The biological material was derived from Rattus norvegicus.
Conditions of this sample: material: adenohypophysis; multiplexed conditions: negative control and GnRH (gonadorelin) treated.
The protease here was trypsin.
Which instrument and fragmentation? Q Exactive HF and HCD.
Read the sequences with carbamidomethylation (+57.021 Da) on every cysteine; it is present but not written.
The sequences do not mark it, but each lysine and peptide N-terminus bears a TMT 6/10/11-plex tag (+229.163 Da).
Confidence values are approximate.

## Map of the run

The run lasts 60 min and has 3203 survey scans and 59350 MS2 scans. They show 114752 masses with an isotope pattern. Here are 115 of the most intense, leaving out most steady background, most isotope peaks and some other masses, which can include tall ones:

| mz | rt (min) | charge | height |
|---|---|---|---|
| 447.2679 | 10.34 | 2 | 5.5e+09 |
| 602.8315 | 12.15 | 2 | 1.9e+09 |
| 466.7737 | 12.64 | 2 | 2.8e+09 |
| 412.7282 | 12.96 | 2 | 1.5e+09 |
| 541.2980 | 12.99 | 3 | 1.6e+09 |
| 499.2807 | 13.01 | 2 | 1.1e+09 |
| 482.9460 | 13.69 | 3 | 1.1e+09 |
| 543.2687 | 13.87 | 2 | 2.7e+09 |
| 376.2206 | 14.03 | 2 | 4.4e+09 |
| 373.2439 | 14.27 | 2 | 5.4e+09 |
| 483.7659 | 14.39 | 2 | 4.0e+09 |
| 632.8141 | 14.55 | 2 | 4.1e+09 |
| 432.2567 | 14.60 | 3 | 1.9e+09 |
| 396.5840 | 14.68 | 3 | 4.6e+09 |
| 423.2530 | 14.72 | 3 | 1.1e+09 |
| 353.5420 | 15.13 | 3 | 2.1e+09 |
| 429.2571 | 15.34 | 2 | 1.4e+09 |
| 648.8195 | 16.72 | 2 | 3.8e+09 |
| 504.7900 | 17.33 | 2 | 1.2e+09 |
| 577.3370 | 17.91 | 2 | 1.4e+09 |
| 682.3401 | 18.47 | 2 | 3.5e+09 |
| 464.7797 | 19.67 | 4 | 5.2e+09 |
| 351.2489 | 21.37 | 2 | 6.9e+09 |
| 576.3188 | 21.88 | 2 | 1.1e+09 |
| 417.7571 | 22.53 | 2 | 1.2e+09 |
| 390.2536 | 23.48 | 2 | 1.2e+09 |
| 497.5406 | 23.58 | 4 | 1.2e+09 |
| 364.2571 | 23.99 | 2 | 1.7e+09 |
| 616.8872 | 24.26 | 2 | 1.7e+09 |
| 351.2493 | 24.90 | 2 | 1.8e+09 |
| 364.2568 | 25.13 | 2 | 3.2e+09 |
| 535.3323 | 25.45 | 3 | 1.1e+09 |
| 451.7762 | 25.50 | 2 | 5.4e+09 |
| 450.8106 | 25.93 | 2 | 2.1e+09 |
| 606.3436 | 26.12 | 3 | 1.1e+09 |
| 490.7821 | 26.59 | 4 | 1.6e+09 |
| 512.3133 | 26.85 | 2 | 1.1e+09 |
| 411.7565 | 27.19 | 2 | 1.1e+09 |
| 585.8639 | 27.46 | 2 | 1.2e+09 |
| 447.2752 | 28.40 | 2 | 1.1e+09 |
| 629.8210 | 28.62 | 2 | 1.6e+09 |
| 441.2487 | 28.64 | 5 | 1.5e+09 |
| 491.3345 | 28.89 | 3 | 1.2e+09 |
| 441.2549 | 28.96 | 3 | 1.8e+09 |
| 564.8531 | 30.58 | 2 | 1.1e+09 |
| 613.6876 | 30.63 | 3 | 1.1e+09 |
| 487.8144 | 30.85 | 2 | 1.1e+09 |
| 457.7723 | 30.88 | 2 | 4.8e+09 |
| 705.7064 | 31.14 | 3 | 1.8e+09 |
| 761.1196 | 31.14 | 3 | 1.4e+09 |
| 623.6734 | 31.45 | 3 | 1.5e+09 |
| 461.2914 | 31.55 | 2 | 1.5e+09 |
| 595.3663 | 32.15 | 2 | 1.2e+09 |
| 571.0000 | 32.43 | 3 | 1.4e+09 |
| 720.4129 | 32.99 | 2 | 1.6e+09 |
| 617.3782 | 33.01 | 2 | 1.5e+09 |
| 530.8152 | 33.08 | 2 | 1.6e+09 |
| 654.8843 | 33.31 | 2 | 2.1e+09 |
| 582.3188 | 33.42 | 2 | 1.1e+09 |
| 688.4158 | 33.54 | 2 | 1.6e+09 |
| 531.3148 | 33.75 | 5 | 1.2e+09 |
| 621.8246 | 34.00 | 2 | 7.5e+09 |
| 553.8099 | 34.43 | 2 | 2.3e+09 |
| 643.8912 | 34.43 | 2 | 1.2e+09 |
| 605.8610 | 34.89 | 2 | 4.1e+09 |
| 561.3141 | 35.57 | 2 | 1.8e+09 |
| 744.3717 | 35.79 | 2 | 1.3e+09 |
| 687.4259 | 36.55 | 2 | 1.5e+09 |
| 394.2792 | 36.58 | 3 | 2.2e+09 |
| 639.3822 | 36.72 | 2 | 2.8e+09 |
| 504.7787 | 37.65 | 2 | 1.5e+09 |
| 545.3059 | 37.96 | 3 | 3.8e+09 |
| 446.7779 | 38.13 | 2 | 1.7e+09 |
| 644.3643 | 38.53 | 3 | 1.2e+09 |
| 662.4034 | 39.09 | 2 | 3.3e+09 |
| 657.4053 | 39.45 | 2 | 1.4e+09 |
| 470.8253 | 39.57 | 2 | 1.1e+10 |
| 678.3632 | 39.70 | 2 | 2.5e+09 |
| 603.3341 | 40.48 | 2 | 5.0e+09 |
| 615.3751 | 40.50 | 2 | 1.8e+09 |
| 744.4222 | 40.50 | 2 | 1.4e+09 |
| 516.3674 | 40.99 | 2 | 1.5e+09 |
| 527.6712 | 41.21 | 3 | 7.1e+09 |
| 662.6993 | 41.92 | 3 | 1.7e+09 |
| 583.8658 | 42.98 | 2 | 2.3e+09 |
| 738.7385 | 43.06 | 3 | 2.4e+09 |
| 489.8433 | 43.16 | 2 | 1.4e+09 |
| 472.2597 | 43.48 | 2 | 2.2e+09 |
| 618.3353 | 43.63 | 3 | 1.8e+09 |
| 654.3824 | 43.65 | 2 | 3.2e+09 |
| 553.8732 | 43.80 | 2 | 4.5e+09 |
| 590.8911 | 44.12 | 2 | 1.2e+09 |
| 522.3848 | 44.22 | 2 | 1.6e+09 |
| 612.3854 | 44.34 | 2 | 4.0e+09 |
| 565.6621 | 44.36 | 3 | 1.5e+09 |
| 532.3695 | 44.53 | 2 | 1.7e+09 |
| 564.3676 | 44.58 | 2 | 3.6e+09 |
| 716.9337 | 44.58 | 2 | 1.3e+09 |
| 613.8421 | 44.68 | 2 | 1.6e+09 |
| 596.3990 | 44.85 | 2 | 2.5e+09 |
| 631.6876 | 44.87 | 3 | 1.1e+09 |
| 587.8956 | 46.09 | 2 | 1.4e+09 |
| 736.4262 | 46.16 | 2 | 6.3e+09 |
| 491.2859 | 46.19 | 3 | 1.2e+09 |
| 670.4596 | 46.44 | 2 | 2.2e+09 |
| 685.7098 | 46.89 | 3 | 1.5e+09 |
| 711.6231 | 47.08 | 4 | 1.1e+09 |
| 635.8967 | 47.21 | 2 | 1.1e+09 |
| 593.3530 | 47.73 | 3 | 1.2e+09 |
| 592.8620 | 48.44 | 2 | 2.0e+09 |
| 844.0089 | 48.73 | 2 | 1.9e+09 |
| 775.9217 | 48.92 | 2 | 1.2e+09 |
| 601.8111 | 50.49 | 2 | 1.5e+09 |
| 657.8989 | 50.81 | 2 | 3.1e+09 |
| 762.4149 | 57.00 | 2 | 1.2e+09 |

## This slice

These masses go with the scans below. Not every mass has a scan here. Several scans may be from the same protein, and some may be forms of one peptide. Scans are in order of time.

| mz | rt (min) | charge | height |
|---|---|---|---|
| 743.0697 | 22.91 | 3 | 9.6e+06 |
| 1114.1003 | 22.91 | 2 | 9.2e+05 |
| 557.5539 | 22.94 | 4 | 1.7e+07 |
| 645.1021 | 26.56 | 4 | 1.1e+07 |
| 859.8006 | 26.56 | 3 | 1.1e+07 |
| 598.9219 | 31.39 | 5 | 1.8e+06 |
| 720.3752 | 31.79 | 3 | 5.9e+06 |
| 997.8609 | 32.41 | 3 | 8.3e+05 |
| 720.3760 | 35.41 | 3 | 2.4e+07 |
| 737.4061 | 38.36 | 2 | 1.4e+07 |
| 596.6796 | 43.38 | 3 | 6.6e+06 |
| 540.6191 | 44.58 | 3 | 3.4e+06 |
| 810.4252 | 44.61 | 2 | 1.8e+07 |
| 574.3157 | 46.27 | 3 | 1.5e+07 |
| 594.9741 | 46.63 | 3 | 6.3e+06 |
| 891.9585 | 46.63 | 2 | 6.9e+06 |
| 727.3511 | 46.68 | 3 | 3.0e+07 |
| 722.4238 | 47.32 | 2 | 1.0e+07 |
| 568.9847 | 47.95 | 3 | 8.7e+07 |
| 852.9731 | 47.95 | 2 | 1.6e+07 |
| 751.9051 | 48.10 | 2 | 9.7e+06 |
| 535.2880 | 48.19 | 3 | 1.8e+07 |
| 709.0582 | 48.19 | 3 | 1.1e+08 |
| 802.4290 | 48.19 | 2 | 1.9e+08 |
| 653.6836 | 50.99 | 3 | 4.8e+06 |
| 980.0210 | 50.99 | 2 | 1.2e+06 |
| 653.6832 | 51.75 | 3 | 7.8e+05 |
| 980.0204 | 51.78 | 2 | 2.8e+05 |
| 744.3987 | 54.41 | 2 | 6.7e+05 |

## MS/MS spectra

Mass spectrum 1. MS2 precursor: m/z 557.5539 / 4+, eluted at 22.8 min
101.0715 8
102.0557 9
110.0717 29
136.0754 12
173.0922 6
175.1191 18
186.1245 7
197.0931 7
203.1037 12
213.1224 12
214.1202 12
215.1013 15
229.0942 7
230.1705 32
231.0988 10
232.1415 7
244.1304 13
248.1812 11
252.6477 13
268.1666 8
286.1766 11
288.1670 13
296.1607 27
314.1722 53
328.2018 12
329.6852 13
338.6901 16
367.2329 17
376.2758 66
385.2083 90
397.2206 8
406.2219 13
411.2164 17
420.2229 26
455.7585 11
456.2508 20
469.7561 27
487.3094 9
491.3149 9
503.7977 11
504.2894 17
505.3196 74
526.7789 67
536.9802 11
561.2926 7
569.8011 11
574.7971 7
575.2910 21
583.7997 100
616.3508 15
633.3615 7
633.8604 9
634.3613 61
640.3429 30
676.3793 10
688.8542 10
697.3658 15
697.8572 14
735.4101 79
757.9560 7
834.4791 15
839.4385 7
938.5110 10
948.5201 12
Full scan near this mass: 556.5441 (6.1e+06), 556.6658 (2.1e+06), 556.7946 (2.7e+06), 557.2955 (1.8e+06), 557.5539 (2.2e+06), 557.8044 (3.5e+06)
Identified fragments:
102.0557 imm(E)
110.0717 imm(H)
136.0754 imm(Y)
173.0922 internal-AT
186.1245 internal-VN-CO
203.1037 internal-TE-CO
214.1202 internal-VN
229.0942 internal-NN
230.1705 tag ion
231.0988 internal-TE
252.6477 b2²⁺
288.1670 b3²⁺
329.6852 b4-H2O²⁺
338.6901 b4²⁺
367.2329 b1
376.2758 y1
411.2164 b5-H2O²⁺
420.2229 b5²⁺
469.7561 b6²⁺
487.3094 y2-H2O
504.2894 b2
505.3196 y2
526.7789 b7²⁺
574.7971 b8-H2O²⁺
575.2910 b8-NH3²⁺
583.7997 b8²⁺
616.3508 y3-H2O
634.3613 y3
640.3429 b9²⁺
676.3793 b4
688.8542 b10-NH3²⁺
697.3658 b10²⁺
735.4101 y4
834.4791 y5
839.4385 b5
938.5110 b6
948.5201 y6
Call: HHATYVNNLNVTEEK, confident, 99%

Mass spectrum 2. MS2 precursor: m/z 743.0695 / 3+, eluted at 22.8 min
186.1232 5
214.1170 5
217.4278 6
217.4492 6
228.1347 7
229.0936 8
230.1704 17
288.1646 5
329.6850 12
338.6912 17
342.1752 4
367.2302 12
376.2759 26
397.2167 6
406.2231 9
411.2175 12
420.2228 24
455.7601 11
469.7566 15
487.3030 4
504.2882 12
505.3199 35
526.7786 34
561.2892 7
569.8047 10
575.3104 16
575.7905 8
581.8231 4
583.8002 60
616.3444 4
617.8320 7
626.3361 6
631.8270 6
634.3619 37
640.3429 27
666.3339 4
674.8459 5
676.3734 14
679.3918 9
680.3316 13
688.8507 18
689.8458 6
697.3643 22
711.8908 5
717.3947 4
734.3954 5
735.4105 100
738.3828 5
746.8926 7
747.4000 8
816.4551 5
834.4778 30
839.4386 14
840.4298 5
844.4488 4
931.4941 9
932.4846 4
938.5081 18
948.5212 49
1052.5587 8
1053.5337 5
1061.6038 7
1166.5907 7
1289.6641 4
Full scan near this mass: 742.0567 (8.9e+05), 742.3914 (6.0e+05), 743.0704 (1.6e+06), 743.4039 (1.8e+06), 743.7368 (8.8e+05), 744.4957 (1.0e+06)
The same neutral mass as scan 1, in a different charge state and at about the same time. Recurring here: scan 1's b9²⁺, b10²⁺, y1, y2, y3, y4, y5 and y6.
Identified fragments:
186.1232 internal-VN-CO
214.1170 internal-VN
228.1347 internal-NL
229.0936 internal-NN
230.1704 tag ion
288.1646 b3²⁺
329.6850 b4-H2O²⁺
338.6912 b4²⁺
342.1752 internal-NNL
367.2302 b1
376.2759 y1
411.2175 b5-H2O²⁺
420.2228 b5²⁺
469.7566 b6²⁺
504.2882 b2
505.3199 y2
526.7786 b7²⁺
575.3104 y13³⁺
583.8002 b8²⁺
631.8270 b9-NH3²⁺
634.3619 y3
640.3429 b9²⁺
676.3734 b4
688.8507 b10-NH3²⁺
697.3643 b10²⁺
717.3947 y4-H2O
735.4105 y4
738.3828 b11-NH3²⁺
746.8926 b11²⁺
747.4000 b11²⁺ iso1
834.4778 y5
839.4386 b5
931.4941 y6-NH3
938.5081 b6
948.5212 y6
1052.5587 b7
1061.6038 y7
1166.5907 b8
Call: HHATYVNNLNVTEEK, confident, 99%

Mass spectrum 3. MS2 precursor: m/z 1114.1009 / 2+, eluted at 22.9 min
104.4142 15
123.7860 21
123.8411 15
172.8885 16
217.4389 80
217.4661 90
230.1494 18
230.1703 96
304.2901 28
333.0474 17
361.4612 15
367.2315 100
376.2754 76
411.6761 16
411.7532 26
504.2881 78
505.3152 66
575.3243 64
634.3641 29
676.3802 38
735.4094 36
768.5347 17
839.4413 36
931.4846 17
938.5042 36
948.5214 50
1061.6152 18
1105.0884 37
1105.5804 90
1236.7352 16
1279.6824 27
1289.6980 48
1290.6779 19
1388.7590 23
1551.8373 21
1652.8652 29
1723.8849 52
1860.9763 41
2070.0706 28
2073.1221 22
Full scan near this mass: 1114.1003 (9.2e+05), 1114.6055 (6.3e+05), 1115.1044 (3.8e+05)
Same neutral mass as scan 2, in a different charge state and at about the same time. The peaks in common include that scan's b5, b6, y1, y2, y3, y4, y6 and y7.
Identified fragments:
230.1703 tag ion
367.2315 b1
376.2754 y1
504.2881 b2
505.3152 y2
575.3243 b3
634.3641 y3
676.3802 b4
735.4094 y4
839.4413 b5
931.4846 y6-NH3
938.5042 b6
948.5214 y6
1061.6152 y7
1105.0884 parent-H2O²⁺
1105.5804 parent-NH3²⁺
1279.6824 b9
1289.6980 y9
1388.7590 y10
1551.8373 y11
1652.8652 y12
1723.8849 y13
1860.9763 y14
Call: HHATYVNNLNVTEEK, confident, 99%

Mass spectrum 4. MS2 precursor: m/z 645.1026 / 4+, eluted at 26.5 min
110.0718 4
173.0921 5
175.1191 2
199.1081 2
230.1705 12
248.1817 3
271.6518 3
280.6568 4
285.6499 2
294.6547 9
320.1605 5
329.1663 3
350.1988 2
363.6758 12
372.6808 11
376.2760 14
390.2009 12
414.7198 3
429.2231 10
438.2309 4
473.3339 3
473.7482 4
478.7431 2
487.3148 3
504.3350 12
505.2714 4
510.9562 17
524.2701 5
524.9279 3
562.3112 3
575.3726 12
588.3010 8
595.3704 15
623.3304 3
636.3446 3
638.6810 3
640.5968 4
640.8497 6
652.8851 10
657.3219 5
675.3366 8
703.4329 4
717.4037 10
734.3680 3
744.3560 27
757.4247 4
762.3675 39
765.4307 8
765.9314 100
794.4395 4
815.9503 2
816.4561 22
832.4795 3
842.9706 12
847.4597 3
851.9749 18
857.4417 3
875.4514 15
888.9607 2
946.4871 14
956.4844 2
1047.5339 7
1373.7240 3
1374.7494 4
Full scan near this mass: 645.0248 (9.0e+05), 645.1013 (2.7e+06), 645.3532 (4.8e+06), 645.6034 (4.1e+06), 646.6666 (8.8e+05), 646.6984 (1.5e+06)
Identified fragments:
173.0921 internal-AT
199.1081 internal-PT
230.1705 tag ion
376.2760 y1
390.2009 b1
504.3350 y2
510.9562 y9³⁺
575.3726 y3
588.3010 b3
595.3704 y6²⁺
640.5968 parent-H2O⁴⁺
640.8497 parent-NH3⁴⁺
652.8851 y7²⁺
657.3219 b4-H2O
675.3366 b4
703.4329 y4
717.4037 y8²⁺
734.3680 a5
744.3560 b5-H2O
757.4247 y9-NH3²⁺
762.3675 b5
765.9314 y9²⁺
816.4561 y10²⁺
832.4795 y5
842.9706 y11-H2O²⁺
847.4597 a6
851.9749 y11²⁺
857.4417 b6-H2O
875.4514 b6
946.4871 b7
956.4844 internal-PEDKEQ
1047.5339 b8
Call: CPTSSLATPEDKEQAQK, confident, 99%

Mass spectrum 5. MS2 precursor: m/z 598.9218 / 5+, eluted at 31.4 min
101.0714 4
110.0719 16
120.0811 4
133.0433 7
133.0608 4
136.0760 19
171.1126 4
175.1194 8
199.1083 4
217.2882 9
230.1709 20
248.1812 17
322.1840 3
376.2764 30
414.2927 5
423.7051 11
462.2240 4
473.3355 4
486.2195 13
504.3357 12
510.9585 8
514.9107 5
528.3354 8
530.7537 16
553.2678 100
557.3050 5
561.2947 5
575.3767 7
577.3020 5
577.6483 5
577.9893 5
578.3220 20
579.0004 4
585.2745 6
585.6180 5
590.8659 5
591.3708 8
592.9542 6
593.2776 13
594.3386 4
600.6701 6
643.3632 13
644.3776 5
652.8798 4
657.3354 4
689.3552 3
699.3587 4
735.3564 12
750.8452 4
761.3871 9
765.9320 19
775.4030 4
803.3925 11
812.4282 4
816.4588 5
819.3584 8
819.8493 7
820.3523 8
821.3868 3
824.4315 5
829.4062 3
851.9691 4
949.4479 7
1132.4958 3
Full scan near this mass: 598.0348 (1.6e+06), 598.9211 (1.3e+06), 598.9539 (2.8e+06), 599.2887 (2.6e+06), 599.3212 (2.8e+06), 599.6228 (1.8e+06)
Against scan 4, this peptide measures about 413.19 Da heavier. The peaks in common include that scan's y1, y2, y3, y7²⁺, y9²⁺, y9³⁺, y10²⁺ and y11²⁺. Shifted by that mass: that scan's b1 to 803.3925 (b5 here).
Identified fragments:
101.0714 imm(Q)
133.0433 imm(C(cam))
230.1709 tag ion
376.2764 y1
414.2927 b2
504.3357 y2
510.9585 y9³⁺
528.3354 b3
575.3767 y3
643.3632 b4
652.8798 y7²⁺
765.9320 y9²⁺
775.4030 a5
803.3925 b5
816.4588 y10²⁺
851.9691 y11²⁺
Call: AINDCPTSSLATPEDKEQAQK, confident, 99%

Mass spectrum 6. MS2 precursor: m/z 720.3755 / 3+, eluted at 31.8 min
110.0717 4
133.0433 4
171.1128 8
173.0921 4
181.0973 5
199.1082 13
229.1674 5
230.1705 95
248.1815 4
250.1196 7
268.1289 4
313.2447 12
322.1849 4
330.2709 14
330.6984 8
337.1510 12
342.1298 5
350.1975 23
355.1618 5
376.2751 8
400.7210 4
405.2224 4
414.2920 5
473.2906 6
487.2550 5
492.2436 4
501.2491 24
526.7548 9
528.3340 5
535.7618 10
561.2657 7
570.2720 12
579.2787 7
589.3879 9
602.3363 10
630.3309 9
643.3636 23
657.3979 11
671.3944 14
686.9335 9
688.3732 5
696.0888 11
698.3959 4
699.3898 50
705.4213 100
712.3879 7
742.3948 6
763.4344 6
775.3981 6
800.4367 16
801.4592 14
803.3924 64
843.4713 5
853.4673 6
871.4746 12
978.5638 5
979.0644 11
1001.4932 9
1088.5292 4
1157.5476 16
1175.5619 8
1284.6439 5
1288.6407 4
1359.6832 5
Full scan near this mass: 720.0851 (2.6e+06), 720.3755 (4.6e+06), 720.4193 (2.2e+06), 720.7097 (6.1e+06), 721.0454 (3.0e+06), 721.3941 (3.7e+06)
Relative to scan 5, the neutral mass is about 831.47 Da lighter. Shared peaks include that scan's b2, b3, b4, b5 and y1. Moved by the same mass, divided by the ion's charge: scan 5's y9²⁺ to 350.1975 (y4²⁺ here), y10²⁺ to 400.7210 (y5²⁺ here).
Identified fragments:
133.0433 imm(C(cam))
230.1705 tag ion
350.1975 y4²⁺
376.2751 y1
400.7210 y5²⁺
414.2920 b2
473.2906 y2
528.3340 b3
602.3363 y3
630.3309 y10²⁺
643.3636 b4
699.3898 y4
775.3981 a5
800.4367 y5
803.3924 b5
853.4673 y6-H2O
871.4746 y6
1001.4932 b7
1088.5292 b8
1157.5476 b9-H2O
1175.5619 b9
1288.6407 b10
1359.6832 b11
Call: AINDCPTSSLATPED[Dehydrated]K, probable, 85% or none of these, unlikely, 15%

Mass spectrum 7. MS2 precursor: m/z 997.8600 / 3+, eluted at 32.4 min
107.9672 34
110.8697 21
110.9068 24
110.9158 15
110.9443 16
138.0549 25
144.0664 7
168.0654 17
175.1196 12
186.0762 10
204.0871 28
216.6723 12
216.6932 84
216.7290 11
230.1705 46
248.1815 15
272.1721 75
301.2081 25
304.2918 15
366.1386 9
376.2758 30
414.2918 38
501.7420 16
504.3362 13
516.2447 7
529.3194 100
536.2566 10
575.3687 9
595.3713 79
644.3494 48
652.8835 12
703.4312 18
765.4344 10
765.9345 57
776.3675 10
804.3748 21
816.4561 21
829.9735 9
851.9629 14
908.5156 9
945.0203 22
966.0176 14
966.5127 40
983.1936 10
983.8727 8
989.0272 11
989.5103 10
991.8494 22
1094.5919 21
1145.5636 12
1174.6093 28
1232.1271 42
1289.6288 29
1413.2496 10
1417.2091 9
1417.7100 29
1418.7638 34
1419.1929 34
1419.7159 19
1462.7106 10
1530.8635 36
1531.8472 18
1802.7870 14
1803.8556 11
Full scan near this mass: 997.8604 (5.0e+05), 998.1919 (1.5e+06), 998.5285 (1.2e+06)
Compared with scan 5, the neutral mass is about 0.99 Da heavier. Recurring here: scan 5's b2, y1, y2, y3, y7²⁺, y9²⁺ and y10²⁺. Moved by the same mass: that scan's b3 to 529.3194, b4 to 644.3494, b5 to 804.3748.
Identified fragments:
230.1705 tag ion
301.2081 b1
376.2758 y1
414.2918 b2
504.3362 y2
529.3194 b3
575.3687 y3
595.3713 y6²⁺
644.3494 b4
652.8835 y7²⁺
703.4312 y4
765.9345 y9²⁺
804.3748 b5
816.4561 y10²⁺
908.5156 y12²⁺
991.8494 parent-H2O³⁺
1094.5919 y16²⁺
1174.6093 y17²⁺
1232.1271 y18²⁺
1289.6288 b10
1530.8635 y9
Call: AIN[Deamidated]DCPTSSLATPEDKEQAQK, confident, 99%

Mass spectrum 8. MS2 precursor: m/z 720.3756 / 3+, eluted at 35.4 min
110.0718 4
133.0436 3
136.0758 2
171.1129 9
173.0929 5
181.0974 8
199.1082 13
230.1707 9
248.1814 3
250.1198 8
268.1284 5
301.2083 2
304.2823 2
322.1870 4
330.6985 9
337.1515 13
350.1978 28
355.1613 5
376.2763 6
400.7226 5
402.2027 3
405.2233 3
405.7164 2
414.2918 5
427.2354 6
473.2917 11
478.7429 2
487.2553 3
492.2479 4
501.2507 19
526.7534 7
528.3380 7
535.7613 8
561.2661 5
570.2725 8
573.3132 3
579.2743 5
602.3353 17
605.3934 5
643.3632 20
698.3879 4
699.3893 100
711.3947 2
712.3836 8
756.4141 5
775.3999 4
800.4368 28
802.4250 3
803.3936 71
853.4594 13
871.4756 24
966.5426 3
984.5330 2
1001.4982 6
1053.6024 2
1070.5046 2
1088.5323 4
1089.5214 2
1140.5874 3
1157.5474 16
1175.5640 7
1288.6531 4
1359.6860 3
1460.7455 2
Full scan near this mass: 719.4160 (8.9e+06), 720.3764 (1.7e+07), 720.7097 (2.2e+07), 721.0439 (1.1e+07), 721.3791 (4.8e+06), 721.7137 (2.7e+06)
The same precursor as scan 6, but 4 min later. The peaks in common include that scan's y1, y2, y3, y4, y4²⁺, y5, y5²⁺ and y6.
Identified fragments:
133.0436 imm(C(cam))
171.1129 internal-PT-CO
173.0929 internal-AT
181.0974 internal-PT-H2O
199.1082 internal-PT
230.1707 tag ion
301.2083 b1
350.1978 y4²⁺
376.2763 y1
400.7226 y5²⁺
414.2918 b2
427.2354 y6-H2O²⁺
473.2917 y2
528.3380 b3
602.3353 y3
643.3632 b4
699.3893 y4
775.3999 a5
800.4368 y5
803.3936 b5
853.4594 y6-H2O
871.4756 y6
966.5426 y7-H2O
1001.4982 b7
1070.5046 b8-H2O
1088.5323 b8
1157.5474 b9-H2O
1175.5640 b9
1288.6531 b10
1359.6860 b11
1460.7455 b12
Call: AINDCPTSSLATPED[Dehydrated]K, probable, 85% or none of these, unlikely, 15%

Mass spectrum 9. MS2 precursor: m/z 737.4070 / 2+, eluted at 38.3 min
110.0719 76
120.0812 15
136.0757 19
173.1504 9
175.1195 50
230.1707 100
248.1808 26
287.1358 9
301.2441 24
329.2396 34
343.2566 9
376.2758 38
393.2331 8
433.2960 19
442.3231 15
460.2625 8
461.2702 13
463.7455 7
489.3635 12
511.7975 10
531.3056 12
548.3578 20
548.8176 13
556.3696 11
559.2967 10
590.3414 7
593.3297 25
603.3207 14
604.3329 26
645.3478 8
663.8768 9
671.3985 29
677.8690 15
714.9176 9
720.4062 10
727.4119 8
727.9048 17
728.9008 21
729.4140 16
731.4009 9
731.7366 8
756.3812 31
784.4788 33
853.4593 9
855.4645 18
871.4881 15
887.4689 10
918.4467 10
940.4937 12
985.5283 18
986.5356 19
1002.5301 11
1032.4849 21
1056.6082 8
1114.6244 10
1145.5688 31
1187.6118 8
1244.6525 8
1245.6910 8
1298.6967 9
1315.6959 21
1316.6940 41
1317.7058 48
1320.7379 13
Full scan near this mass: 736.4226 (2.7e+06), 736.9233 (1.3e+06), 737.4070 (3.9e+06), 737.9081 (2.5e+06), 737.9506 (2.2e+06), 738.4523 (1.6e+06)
Identified fragments:
175.1195 y1
230.1707 tag ion
301.2441 a1
329.2396 b1
442.3231 b2
556.3696 b3
603.3207 y5
728.9008 parent-NH3²⁺
871.4881 b5
918.4467 y7
985.5283 b6
986.5356 b6 iso1
1032.4849 y8
1145.5688 y9
Call: VINWENVSQR, confident, 99%

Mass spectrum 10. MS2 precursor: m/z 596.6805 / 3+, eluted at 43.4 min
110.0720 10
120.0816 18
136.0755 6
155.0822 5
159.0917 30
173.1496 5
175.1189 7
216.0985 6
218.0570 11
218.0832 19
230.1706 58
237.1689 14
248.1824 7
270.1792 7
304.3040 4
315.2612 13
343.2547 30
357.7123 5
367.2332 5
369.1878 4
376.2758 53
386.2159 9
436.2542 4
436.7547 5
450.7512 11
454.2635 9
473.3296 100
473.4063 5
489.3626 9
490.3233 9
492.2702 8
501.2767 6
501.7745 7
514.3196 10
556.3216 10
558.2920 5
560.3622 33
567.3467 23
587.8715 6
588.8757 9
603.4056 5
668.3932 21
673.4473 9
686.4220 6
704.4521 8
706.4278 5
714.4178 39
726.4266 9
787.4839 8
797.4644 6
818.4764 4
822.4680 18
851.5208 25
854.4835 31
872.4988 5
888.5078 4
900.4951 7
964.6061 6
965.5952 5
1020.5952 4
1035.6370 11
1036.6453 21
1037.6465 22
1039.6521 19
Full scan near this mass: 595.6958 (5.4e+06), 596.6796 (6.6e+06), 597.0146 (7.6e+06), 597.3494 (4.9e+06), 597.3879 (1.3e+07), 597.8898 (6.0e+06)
Identified fragments:
110.0720 imm(H)
120.0816 imm(F)
159.0917 imm(W)
216.0985 internal-TN
230.1706 tag ion
237.1689 y2²⁺
357.7123 b4²⁺
367.2332 b1
376.2758 y1
436.2542 b2-H2O
450.7512 b5²⁺
454.2635 b2
473.3296 y2
492.2702 b6-H2O²⁺
501.2767 b6²⁺
501.7745 b6²⁺ iso1
558.2920 b7²⁺
560.3622 y3
567.3467 b3
673.4473 y4
686.4220 a4
714.4178 b4
787.4839 y5
872.4988 a5
900.4951 b5
Call: HSIFWTNLSPK, confident, 99%

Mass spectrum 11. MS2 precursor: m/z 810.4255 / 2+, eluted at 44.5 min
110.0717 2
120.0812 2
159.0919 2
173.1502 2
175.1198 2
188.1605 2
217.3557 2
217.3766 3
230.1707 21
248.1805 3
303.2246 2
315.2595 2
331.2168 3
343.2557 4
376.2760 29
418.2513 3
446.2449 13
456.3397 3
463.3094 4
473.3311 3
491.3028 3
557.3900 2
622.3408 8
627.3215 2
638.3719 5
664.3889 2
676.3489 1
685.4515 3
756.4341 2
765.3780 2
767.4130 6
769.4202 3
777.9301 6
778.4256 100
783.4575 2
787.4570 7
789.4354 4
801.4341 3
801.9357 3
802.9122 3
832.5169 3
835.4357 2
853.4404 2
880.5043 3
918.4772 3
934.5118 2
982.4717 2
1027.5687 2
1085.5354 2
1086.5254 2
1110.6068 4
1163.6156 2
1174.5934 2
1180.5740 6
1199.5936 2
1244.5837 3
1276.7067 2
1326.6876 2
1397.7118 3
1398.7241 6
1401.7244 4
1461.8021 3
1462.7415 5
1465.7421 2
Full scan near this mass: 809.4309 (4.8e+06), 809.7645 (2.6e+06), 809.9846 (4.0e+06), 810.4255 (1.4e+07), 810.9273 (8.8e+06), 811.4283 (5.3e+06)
Identified fragments:
120.0812 imm(F)
230.1707 tag ion
303.2246 a1
331.2168 b1
376.2760 y1
418.2513 a2
446.2449 b2
491.3028 y2
638.3719 y3
676.3489 b4-CH4SO
767.4130 y4
778.4256 parent-CH4SO²⁺
789.4354 b5-CH4SO
835.4357 b5-H2O
853.4404 b5
880.5043 y5
918.4772 b6-CH4SO
982.4717 b6
1027.5687 y6
1110.6068 y7-CH4SO
1174.5934 y7
1180.5740 b8-CH4SO
1244.5837 b8
Call: TDM[Oxidation]FIEFDK, confident, 99%

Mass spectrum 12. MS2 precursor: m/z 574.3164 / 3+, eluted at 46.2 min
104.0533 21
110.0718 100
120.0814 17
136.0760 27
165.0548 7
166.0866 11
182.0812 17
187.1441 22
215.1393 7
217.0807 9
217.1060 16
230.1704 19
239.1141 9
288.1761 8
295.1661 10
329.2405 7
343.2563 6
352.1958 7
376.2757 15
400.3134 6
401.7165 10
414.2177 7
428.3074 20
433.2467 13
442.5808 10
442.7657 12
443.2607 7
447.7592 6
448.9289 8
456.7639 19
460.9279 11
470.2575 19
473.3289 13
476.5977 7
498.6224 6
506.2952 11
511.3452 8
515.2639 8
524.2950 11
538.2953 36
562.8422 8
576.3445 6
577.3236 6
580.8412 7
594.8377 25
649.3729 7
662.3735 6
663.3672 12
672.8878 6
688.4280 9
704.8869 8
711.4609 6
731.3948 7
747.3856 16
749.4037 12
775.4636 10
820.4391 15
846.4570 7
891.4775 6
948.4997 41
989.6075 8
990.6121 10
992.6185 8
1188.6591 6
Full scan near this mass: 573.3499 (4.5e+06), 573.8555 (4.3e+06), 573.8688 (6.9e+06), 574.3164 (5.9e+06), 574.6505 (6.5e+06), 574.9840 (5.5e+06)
Identified fragments:
104.0533 imm(M)
110.0718 imm(H)
136.0760 imm(Y)
182.0812 y1
187.1441 internal-TL-CO
215.1393 internal-TL
230.1704 tag ion
239.1141 internal-HT
295.1661 y2
329.2405 b1
352.1958 internal-IHT
400.3134 a2
414.2177 internal-HYI
428.3074 b2
447.7592 b6-H2O²⁺
456.7639 b6²⁺
511.3452 b3-CH4SO
515.2639 y4-H2O
538.2953 b7²⁺
594.8377 b8²⁺
663.3672 b9²⁺
688.4280 b4
704.8869 b10-H2O²⁺
711.4609 b5-CH4SO
775.4636 b5
1188.6591 b8
Call: VVM[Oxidation]LSHYIHTLY, confident, 99%

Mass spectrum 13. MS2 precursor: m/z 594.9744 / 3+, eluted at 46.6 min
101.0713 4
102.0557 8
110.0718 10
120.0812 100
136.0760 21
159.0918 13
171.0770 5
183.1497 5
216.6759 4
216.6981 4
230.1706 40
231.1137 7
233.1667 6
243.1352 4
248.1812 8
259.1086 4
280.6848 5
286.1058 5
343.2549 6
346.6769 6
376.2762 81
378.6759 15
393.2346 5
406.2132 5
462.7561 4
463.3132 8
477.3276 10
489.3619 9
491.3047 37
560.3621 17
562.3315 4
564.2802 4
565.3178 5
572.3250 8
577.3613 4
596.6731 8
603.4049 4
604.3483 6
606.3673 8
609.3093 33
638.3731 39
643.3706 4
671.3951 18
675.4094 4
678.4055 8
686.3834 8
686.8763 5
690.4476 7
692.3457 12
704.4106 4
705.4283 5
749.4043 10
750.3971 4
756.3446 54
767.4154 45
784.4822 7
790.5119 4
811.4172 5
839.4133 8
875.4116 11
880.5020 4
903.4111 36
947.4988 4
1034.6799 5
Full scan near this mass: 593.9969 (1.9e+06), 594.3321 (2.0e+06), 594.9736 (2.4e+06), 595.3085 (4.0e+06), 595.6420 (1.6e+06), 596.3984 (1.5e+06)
Compared with scan 11, this peptide measures about 163.06 Da heavier. The peaks in common include scan 11's y1, y2, y3, y4 and y5. Moved by the same mass: scan 11's b2 to 609.3093 (b3 here).
Identified fragments:
102.0557 imm(E)
120.0812 imm(F)
136.0760 imm(Y)
230.1706 tag ion
243.1352 internal-IE
376.2762 y1
393.2346 b1
491.3047 y2
609.3093 b3
638.3731 y3
692.3457 b4-CH4SO
749.4043 y4-H2O
756.3446 b4
767.4154 y4
839.4133 b5-CH4SO
880.5020 y5
903.4111 b5
Call: YTDM[Oxidation]FIEFDK, confident, 99%

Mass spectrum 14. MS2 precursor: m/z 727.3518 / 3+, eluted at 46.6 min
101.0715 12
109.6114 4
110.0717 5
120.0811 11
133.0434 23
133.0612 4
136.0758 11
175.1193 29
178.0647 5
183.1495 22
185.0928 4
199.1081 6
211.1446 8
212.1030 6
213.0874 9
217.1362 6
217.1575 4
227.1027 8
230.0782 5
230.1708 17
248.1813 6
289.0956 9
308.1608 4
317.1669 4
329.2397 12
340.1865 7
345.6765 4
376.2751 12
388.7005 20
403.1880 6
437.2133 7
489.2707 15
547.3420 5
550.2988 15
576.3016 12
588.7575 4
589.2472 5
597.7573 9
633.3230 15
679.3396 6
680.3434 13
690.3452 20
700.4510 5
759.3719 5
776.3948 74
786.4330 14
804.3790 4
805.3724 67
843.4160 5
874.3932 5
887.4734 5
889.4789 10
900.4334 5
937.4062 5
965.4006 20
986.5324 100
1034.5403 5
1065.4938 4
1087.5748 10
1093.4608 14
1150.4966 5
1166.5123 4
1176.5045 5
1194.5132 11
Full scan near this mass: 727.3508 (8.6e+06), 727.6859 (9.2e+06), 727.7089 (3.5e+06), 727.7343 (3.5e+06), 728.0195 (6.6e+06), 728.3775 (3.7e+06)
Identified fragments:
101.0715 imm(Q)
120.0811 imm(F)
133.0434 imm(C(cam))
175.1193 y1
183.1495 internal-PL-CO
199.1081 internal-TP
211.1446 internal-PL
227.1027 internal-PE
230.0782 internal-GGD
230.1708 tag ion
289.0956 internal-CQ
329.2397 b1
340.1865 internal-LPE
388.7005 y6²⁺
437.2133 y3
489.2707 b2
550.2988 y4
576.3016 b3
633.3230 b4
679.3396 y5
690.3452 b5
759.3719 y6-NH3
776.3948 y6
805.3724 b6
889.4789 y7
937.4062 a7
965.4006 b7
986.5324 y8
1087.5748 y9
1093.4608 b8
1166.5123 a9
1176.5045 b9-H2O
1194.5132 b9
Call: VCSGGDCQTPLPELFDR, confident, 99%

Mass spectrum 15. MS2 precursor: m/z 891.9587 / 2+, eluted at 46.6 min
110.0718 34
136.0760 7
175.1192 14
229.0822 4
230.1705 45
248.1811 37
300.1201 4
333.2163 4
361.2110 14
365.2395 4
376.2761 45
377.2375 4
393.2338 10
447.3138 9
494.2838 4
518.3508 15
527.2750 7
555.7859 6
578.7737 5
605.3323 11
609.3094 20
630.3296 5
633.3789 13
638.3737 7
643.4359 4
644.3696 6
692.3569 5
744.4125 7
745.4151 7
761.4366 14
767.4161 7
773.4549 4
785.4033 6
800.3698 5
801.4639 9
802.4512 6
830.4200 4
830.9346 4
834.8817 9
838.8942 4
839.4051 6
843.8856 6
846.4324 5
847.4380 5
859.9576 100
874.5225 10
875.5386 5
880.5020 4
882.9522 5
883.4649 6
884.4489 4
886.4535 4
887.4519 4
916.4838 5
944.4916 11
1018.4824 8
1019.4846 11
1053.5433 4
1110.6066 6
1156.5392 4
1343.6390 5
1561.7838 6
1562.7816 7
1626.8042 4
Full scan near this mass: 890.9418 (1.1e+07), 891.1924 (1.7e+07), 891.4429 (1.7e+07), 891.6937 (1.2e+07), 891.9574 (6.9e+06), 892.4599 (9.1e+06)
Same neutral mass as scan 13, in a different charge state and at about the same time. The peaks in common include that scan's b1, b3, y1, y3, y4 and y5.
Identified fragments:
136.0760 imm(Y)
230.1705 tag ion
365.2395 a1
376.2761 y1
393.2338 b1
494.2838 b2
609.3094 b3
638.3737 y3
767.4161 y4
859.9576 parent-CH4SO²⁺
880.5020 y5
882.9522 parent-H2O²⁺
1110.6066 y7-CH4SO
1343.6390 b9-CH4SO
Call: YTDM[Oxidation]FIEFDK, confident, 99%

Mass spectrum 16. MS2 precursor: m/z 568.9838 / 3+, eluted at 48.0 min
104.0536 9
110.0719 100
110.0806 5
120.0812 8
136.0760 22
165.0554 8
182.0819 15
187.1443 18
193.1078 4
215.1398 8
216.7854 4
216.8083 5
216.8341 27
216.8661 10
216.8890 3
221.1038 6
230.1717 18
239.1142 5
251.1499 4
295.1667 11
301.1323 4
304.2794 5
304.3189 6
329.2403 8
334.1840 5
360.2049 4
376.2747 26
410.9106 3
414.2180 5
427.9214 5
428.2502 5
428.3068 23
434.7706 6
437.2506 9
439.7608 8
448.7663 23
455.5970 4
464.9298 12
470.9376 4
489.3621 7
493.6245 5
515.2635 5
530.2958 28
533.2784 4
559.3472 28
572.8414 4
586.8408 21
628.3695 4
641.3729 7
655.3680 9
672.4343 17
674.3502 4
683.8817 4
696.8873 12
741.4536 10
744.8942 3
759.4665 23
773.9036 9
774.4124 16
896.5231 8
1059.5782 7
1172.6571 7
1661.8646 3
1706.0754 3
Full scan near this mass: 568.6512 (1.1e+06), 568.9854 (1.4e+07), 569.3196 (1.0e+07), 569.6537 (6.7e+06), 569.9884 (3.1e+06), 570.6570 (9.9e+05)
Compared with scan 12, this peptide measures about 16.00 Da lighter. Shared peaks include that scan's b1, b2, y1 and y2. Shifted by that mass, divided by the ion's charge: scan 12's b4 to 672.4343, b5 to 759.4665, b6²⁺ to 448.7663, b7²⁺ to 530.2958, b8 to 1172.6571.
Identified fragments:
104.0536 imm(M)
110.0719 imm(H)
136.0760 imm(Y)
182.0819 y1
187.1443 internal-TL-CO
215.1398 internal-TL
221.1038 internal-HT-H2O
230.1717 tag ion
239.1142 internal-HT
251.1499 internal-IH
295.1667 y2
301.1323 internal-HY
329.2403 b1
414.2180 internal-HYI
428.3068 b2
439.7608 b6-H2O²⁺
448.7663 b6²⁺
515.2635 y4-H2O
530.2958 b7²⁺
533.2784 y4
559.3472 b3
586.8408 b8²⁺
655.3680 b9²⁺
672.4343 b4
696.8873 b10-H2O²⁺
741.4536 b5-H2O
759.4665 b5
896.5231 b6
1059.5782 b7
1172.6571 b8
Call: VVMLSHYIHTLY, confident, 99%

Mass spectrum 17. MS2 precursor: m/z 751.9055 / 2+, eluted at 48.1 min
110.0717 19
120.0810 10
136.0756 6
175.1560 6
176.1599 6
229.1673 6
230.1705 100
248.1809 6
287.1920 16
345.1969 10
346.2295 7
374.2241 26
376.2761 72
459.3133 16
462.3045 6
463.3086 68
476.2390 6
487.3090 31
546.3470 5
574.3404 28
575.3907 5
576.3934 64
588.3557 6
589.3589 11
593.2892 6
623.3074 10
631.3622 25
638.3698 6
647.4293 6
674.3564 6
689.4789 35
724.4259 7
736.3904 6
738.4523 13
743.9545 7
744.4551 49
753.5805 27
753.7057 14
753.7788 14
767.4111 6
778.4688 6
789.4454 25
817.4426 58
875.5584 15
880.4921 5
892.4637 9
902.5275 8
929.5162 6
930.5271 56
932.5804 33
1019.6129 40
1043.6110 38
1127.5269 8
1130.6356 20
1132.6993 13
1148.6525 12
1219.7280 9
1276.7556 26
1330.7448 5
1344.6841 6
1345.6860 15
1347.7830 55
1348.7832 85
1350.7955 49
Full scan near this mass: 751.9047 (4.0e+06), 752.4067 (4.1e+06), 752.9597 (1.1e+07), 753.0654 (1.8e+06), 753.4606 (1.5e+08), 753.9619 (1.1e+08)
Compared with scan 11, the neutral mass is about 117.04 Da lighter. Recurring here: scan 11's y1, y3, y4 and y5. Moved by the same mass: scan 11's b5 to 736.3904 (b4 here), b8 to 1127.5269 (b7 here).
Identified fragments:
120.0810 imm(F)
230.1705 tag ion
345.1969 b1
376.2761 y1
476.2390 b2
623.3074 b3
638.3698 y3
736.3904 b4
767.4111 y4
880.4921 y5
1127.5269 b7
Call: DMFIEFDK, likely, 80% or none of these, unlikely, 20%

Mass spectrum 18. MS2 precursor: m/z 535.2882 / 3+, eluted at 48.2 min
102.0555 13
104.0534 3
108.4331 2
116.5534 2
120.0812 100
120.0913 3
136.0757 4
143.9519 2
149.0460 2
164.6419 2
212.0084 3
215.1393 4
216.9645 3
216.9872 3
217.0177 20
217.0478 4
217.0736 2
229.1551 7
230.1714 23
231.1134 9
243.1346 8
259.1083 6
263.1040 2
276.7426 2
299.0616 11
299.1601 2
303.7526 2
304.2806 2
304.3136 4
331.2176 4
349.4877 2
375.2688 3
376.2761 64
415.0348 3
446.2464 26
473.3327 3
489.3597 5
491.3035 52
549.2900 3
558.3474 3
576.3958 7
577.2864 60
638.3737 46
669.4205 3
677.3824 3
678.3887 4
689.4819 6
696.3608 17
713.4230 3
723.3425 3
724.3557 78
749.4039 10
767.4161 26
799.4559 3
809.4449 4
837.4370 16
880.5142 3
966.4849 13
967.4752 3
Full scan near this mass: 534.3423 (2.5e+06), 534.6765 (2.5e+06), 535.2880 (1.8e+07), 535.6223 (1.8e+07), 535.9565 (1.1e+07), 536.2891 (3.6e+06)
Relative to scan 11, this peptide measures about 15.99 Da lighter. Shared peaks include that scan's b1, b2, y1, y2, y3 and y4. Moved by the same mass: scan 11's b5 to 837.4370, b6 to 966.4849.
Identified fragments:
102.0555 imm(E)
104.0534 imm(M)
120.0812 imm(F)
215.1393 internal-IE-CO
230.1714 tag ion
243.1346 internal-IE
263.1040 internal-FD
331.2176 b1
376.2761 y1
446.2464 b2
491.3035 y2
549.2900 a3
577.2864 b3
638.3737 y3
696.3608 a4
724.3557 b4
749.4039 y4-H2O
767.4161 y4
809.4449 a5
837.4370 b5
966.4849 b6
Call: TDMFIEFDK, confident, 99%

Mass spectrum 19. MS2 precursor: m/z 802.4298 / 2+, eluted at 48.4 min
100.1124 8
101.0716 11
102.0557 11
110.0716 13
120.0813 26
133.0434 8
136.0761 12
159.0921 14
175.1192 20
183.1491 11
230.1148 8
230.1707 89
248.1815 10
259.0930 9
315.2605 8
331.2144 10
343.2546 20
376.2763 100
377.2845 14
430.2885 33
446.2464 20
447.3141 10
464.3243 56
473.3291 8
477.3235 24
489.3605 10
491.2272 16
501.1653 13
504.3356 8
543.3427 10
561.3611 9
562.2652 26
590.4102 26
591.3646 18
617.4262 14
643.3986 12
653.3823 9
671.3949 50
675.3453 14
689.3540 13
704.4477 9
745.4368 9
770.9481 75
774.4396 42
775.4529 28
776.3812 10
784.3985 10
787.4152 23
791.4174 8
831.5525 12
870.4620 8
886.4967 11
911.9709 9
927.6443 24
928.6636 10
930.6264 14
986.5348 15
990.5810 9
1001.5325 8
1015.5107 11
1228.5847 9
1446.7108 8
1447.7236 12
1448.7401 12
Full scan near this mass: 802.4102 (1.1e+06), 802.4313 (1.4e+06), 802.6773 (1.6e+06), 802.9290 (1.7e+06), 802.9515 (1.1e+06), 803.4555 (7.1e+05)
Identified fragments: no ion series assigned
Call: unidentified

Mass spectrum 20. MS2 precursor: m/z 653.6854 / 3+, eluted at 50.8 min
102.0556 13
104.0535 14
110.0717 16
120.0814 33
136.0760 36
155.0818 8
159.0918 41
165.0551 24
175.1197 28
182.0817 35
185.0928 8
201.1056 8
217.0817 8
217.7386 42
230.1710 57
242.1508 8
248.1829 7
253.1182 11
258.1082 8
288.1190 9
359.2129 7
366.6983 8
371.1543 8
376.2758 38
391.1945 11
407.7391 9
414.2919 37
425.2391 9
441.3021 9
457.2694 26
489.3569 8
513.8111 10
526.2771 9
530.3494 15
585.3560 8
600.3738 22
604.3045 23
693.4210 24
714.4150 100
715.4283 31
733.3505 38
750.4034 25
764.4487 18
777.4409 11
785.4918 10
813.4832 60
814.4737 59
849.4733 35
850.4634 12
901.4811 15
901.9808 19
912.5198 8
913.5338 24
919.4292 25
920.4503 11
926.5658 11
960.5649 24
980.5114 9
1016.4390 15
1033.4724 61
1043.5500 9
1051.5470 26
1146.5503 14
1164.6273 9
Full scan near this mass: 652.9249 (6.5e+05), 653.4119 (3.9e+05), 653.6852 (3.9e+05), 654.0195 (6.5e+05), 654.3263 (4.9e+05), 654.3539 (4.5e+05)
Identified fragments:
102.0556 imm(E)
159.0918 imm(W)
175.1197 y1
230.1710 tag ion
391.1945 y3
414.2919 b2
600.3738 b3
604.3045 y5
714.4150 b4
733.3505 y6
785.4918 a5
813.4832 b5
919.4292 y7
926.5658 b6
1016.4390 y8-NH3
1033.4724 y8
1146.5503 y9
Call: AIWNVINWENVSQ[Deamidated]R, probable, 90% or AIWNVINWEN[Deamidated]VSQR, unlikely, 5%

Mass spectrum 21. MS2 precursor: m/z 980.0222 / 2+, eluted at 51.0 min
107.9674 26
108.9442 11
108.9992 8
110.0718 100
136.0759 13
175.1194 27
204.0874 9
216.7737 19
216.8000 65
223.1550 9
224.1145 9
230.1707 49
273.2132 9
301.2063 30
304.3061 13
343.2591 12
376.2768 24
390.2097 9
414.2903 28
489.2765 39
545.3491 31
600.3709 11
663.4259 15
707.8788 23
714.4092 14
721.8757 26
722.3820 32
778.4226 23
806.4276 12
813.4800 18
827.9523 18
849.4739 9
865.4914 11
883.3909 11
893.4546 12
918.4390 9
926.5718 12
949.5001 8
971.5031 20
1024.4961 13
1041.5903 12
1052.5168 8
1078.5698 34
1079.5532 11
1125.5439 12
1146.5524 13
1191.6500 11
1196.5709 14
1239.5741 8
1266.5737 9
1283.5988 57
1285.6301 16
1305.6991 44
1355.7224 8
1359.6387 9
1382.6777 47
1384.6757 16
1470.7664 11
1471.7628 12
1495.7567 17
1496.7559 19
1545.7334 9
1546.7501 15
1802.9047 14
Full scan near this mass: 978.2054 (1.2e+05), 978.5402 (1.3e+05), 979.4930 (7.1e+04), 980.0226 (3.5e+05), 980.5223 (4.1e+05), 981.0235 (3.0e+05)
Same neutral mass as scan 20, at another charge and at about the same time. A modification may sit on another residue here, which would move the fragments between the two sites. Shared peaks include scan 20's b2, b3, b4, b5, b6, y1 and y9.
Identified fragments:
175.1194 y1
230.1707 tag ion
273.2132 a1
301.2063 b1
390.2097 y3
414.2903 b2
489.2765 y4
600.3709 b3
714.4092 b4
813.4800 b5
918.4390 y7
926.5718 b6
971.5031 parent-NH3²⁺
1041.5903 b7
1146.5524 y9
1359.6387 y11
1470.7664 b10
1471.7628 b10 iso1
1545.7334 y12
1546.7501 y12 iso1
Call: AIWNVIN[Deamidated]WENVSQR, likely, 80% or AIWNVINWEN[Deamidated]VSQR, unlikely, 20%

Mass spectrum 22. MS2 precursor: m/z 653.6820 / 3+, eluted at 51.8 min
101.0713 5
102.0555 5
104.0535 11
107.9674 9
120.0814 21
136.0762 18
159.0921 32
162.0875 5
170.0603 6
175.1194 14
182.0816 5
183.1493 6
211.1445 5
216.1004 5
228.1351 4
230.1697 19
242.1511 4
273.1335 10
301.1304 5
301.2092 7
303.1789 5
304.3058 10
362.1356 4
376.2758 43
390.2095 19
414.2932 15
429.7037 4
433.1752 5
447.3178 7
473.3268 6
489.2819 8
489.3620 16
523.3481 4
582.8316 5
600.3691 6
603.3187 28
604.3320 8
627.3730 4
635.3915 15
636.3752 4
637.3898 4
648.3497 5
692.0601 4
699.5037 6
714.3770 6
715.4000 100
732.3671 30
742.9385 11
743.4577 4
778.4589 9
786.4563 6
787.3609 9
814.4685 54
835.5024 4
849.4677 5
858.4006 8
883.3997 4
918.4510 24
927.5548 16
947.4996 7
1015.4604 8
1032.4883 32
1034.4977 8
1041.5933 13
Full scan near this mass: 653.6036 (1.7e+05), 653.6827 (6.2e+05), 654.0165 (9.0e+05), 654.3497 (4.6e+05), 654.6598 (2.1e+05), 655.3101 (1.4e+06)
Same precursor as scan 20. A modification may sit on another residue here, which would move the fragments between the two sites. The peaks in common include that scan's b2, b3 and y1.
Identified fragments:
101.0713 imm(Q)
102.0555 imm(E)
159.0921 imm(W)
175.1194 y1
216.1004 internal-SQ
228.1351 internal-IN
230.1697 tag ion
273.1335 internal-NW-CO
301.1304 internal-NW
301.2092 b1
303.1789 y2
390.2095 y3
414.2932 b2
489.2819 y4
600.3691 b3
603.3187 y5
715.4000 b4
732.3671 y6
814.4685 b5
918.4510 y7
927.5548 b6
1015.4604 y8-NH3
1032.4883 y8
1041.5933 b7
Call: AIWN[Deamidated]VINWENVSQR, confident, 99%

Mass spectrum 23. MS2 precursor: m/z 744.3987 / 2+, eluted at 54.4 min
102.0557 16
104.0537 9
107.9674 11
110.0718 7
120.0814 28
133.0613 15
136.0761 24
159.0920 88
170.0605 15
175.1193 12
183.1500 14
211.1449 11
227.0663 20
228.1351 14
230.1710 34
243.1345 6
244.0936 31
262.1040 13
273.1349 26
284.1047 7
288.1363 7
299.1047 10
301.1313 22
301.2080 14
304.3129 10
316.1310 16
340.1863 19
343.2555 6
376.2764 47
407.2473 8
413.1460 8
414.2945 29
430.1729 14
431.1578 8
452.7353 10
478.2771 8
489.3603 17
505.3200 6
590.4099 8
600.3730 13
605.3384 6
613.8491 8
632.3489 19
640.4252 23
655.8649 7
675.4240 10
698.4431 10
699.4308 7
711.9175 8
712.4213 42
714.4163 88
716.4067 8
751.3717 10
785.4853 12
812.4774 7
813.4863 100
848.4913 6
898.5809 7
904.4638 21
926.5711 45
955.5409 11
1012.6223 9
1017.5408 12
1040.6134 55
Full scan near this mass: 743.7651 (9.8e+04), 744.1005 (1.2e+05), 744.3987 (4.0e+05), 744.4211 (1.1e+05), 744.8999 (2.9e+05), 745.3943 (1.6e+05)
Relative to scan 22, the neutral mass is about 471.24 Da lighter. The peaks in common include scan 22's b1, b2 and b3.
Identified fragments:
102.0557 imm(E)
133.0613 y1
159.0920 imm(W)
228.1351 internal-IN
230.1710 tag ion
244.0936 y2-H2O
262.1040 y2
273.1349 internal-WN-CO
288.1363 internal-WE-CO
301.1313 internal-WN
301.2080 b1
316.1310 internal-WE
414.2945 b2
430.1729 y3-H2O
431.1578 y3-NH3
600.3730 b3
714.4163 b4
785.4853 a5
813.4863 b5
898.5809 a6
926.5711 b6
1012.6223 a7
1040.6134 b7
Call: AIWNVINWEN, confident, 99%

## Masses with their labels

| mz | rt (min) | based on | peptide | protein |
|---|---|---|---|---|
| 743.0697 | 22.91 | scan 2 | HHATYVNNLNVTEEK | Sod2 |
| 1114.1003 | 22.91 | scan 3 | HHATYVNNLNVTEEK | Sod2 |
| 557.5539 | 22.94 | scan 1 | HHATYVNNLNVTEEK | Sod2 |
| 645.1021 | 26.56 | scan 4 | CPTSSLATPEDKEQAQK | Prl |
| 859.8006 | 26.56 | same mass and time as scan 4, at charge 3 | CPTSSLATPEDKEQAQK | Prl |
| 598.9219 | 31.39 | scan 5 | AINDCPTSSLATPEDKEQAQK | Prl |
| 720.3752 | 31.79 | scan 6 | AINDCPTSSLATPED[Dehydrated]K | Prl |
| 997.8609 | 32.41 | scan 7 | AIN[Deamidated]DCPTSSLATPEDKEQAQK | Prl |
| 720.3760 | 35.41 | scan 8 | AINDCPTSSLATPED[Dehydrated]K | Prl |
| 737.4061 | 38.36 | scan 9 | VINWENVSQR | Sod2 |
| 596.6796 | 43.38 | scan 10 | HSIFWTNLSPK | Sod2 |
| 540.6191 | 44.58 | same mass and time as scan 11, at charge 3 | TDM[Oxidation]FIEFDK | Prl |
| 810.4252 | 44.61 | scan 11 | TDM[Oxidation]FIEFDK | Prl |
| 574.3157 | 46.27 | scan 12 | VVM[Oxidation]LSHYIHTLY | Prl |
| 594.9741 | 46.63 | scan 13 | YTDM[Oxidation]FIEFDK | Prl |
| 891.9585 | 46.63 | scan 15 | YTDM[Oxidation]FIEFDK | Prl |
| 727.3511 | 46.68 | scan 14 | VCSGGDCQTPLPELFDR | Prl |
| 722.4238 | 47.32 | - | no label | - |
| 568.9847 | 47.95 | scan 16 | VVMLSHYIHTLY | Prl |
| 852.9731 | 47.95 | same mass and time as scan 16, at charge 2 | VVMLSHYIHTLY | Prl |
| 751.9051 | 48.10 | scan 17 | DMFIEFDK (uncertain) | Prl, if the peptide is right |
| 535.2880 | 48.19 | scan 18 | TDMFIEFDK | Prl |
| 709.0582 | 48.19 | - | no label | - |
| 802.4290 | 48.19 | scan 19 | no label | - |
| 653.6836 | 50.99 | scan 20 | AIWNVINWENVSQ[Deamidated]R (site uncertain) | Sod2 |
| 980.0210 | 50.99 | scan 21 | AIWNVIN[Deamidated]WENVSQR (site uncertain) | Sod2 |
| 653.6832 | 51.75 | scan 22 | AIWN[Deamidated]VINWENVSQR | Sod2 |
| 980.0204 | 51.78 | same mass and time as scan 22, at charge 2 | AIWN[Deamidated]VINWENVSQR | Sod2 |
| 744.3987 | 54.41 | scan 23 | AIWNVINWEN | Sod2 |

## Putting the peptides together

- Scans 1, 2, 3, 9, 10, 20, 21, 22 and 23: 5 peptides of Superoxide dismutase [Mn], mitochondrial (Sod2, P07895). These scans cover residues 54-68, 98-108 and 203-216 of its 222 residues.
- Scans 4, 5, 6, 7, 8, 11, 12, 13, 14, 15, 16 and 18: 7 peptides of Prolactin (Prl, P01237). These scans cover residues 32-69 and 81-101 of its 226 residues. Scan 17 may belong here too.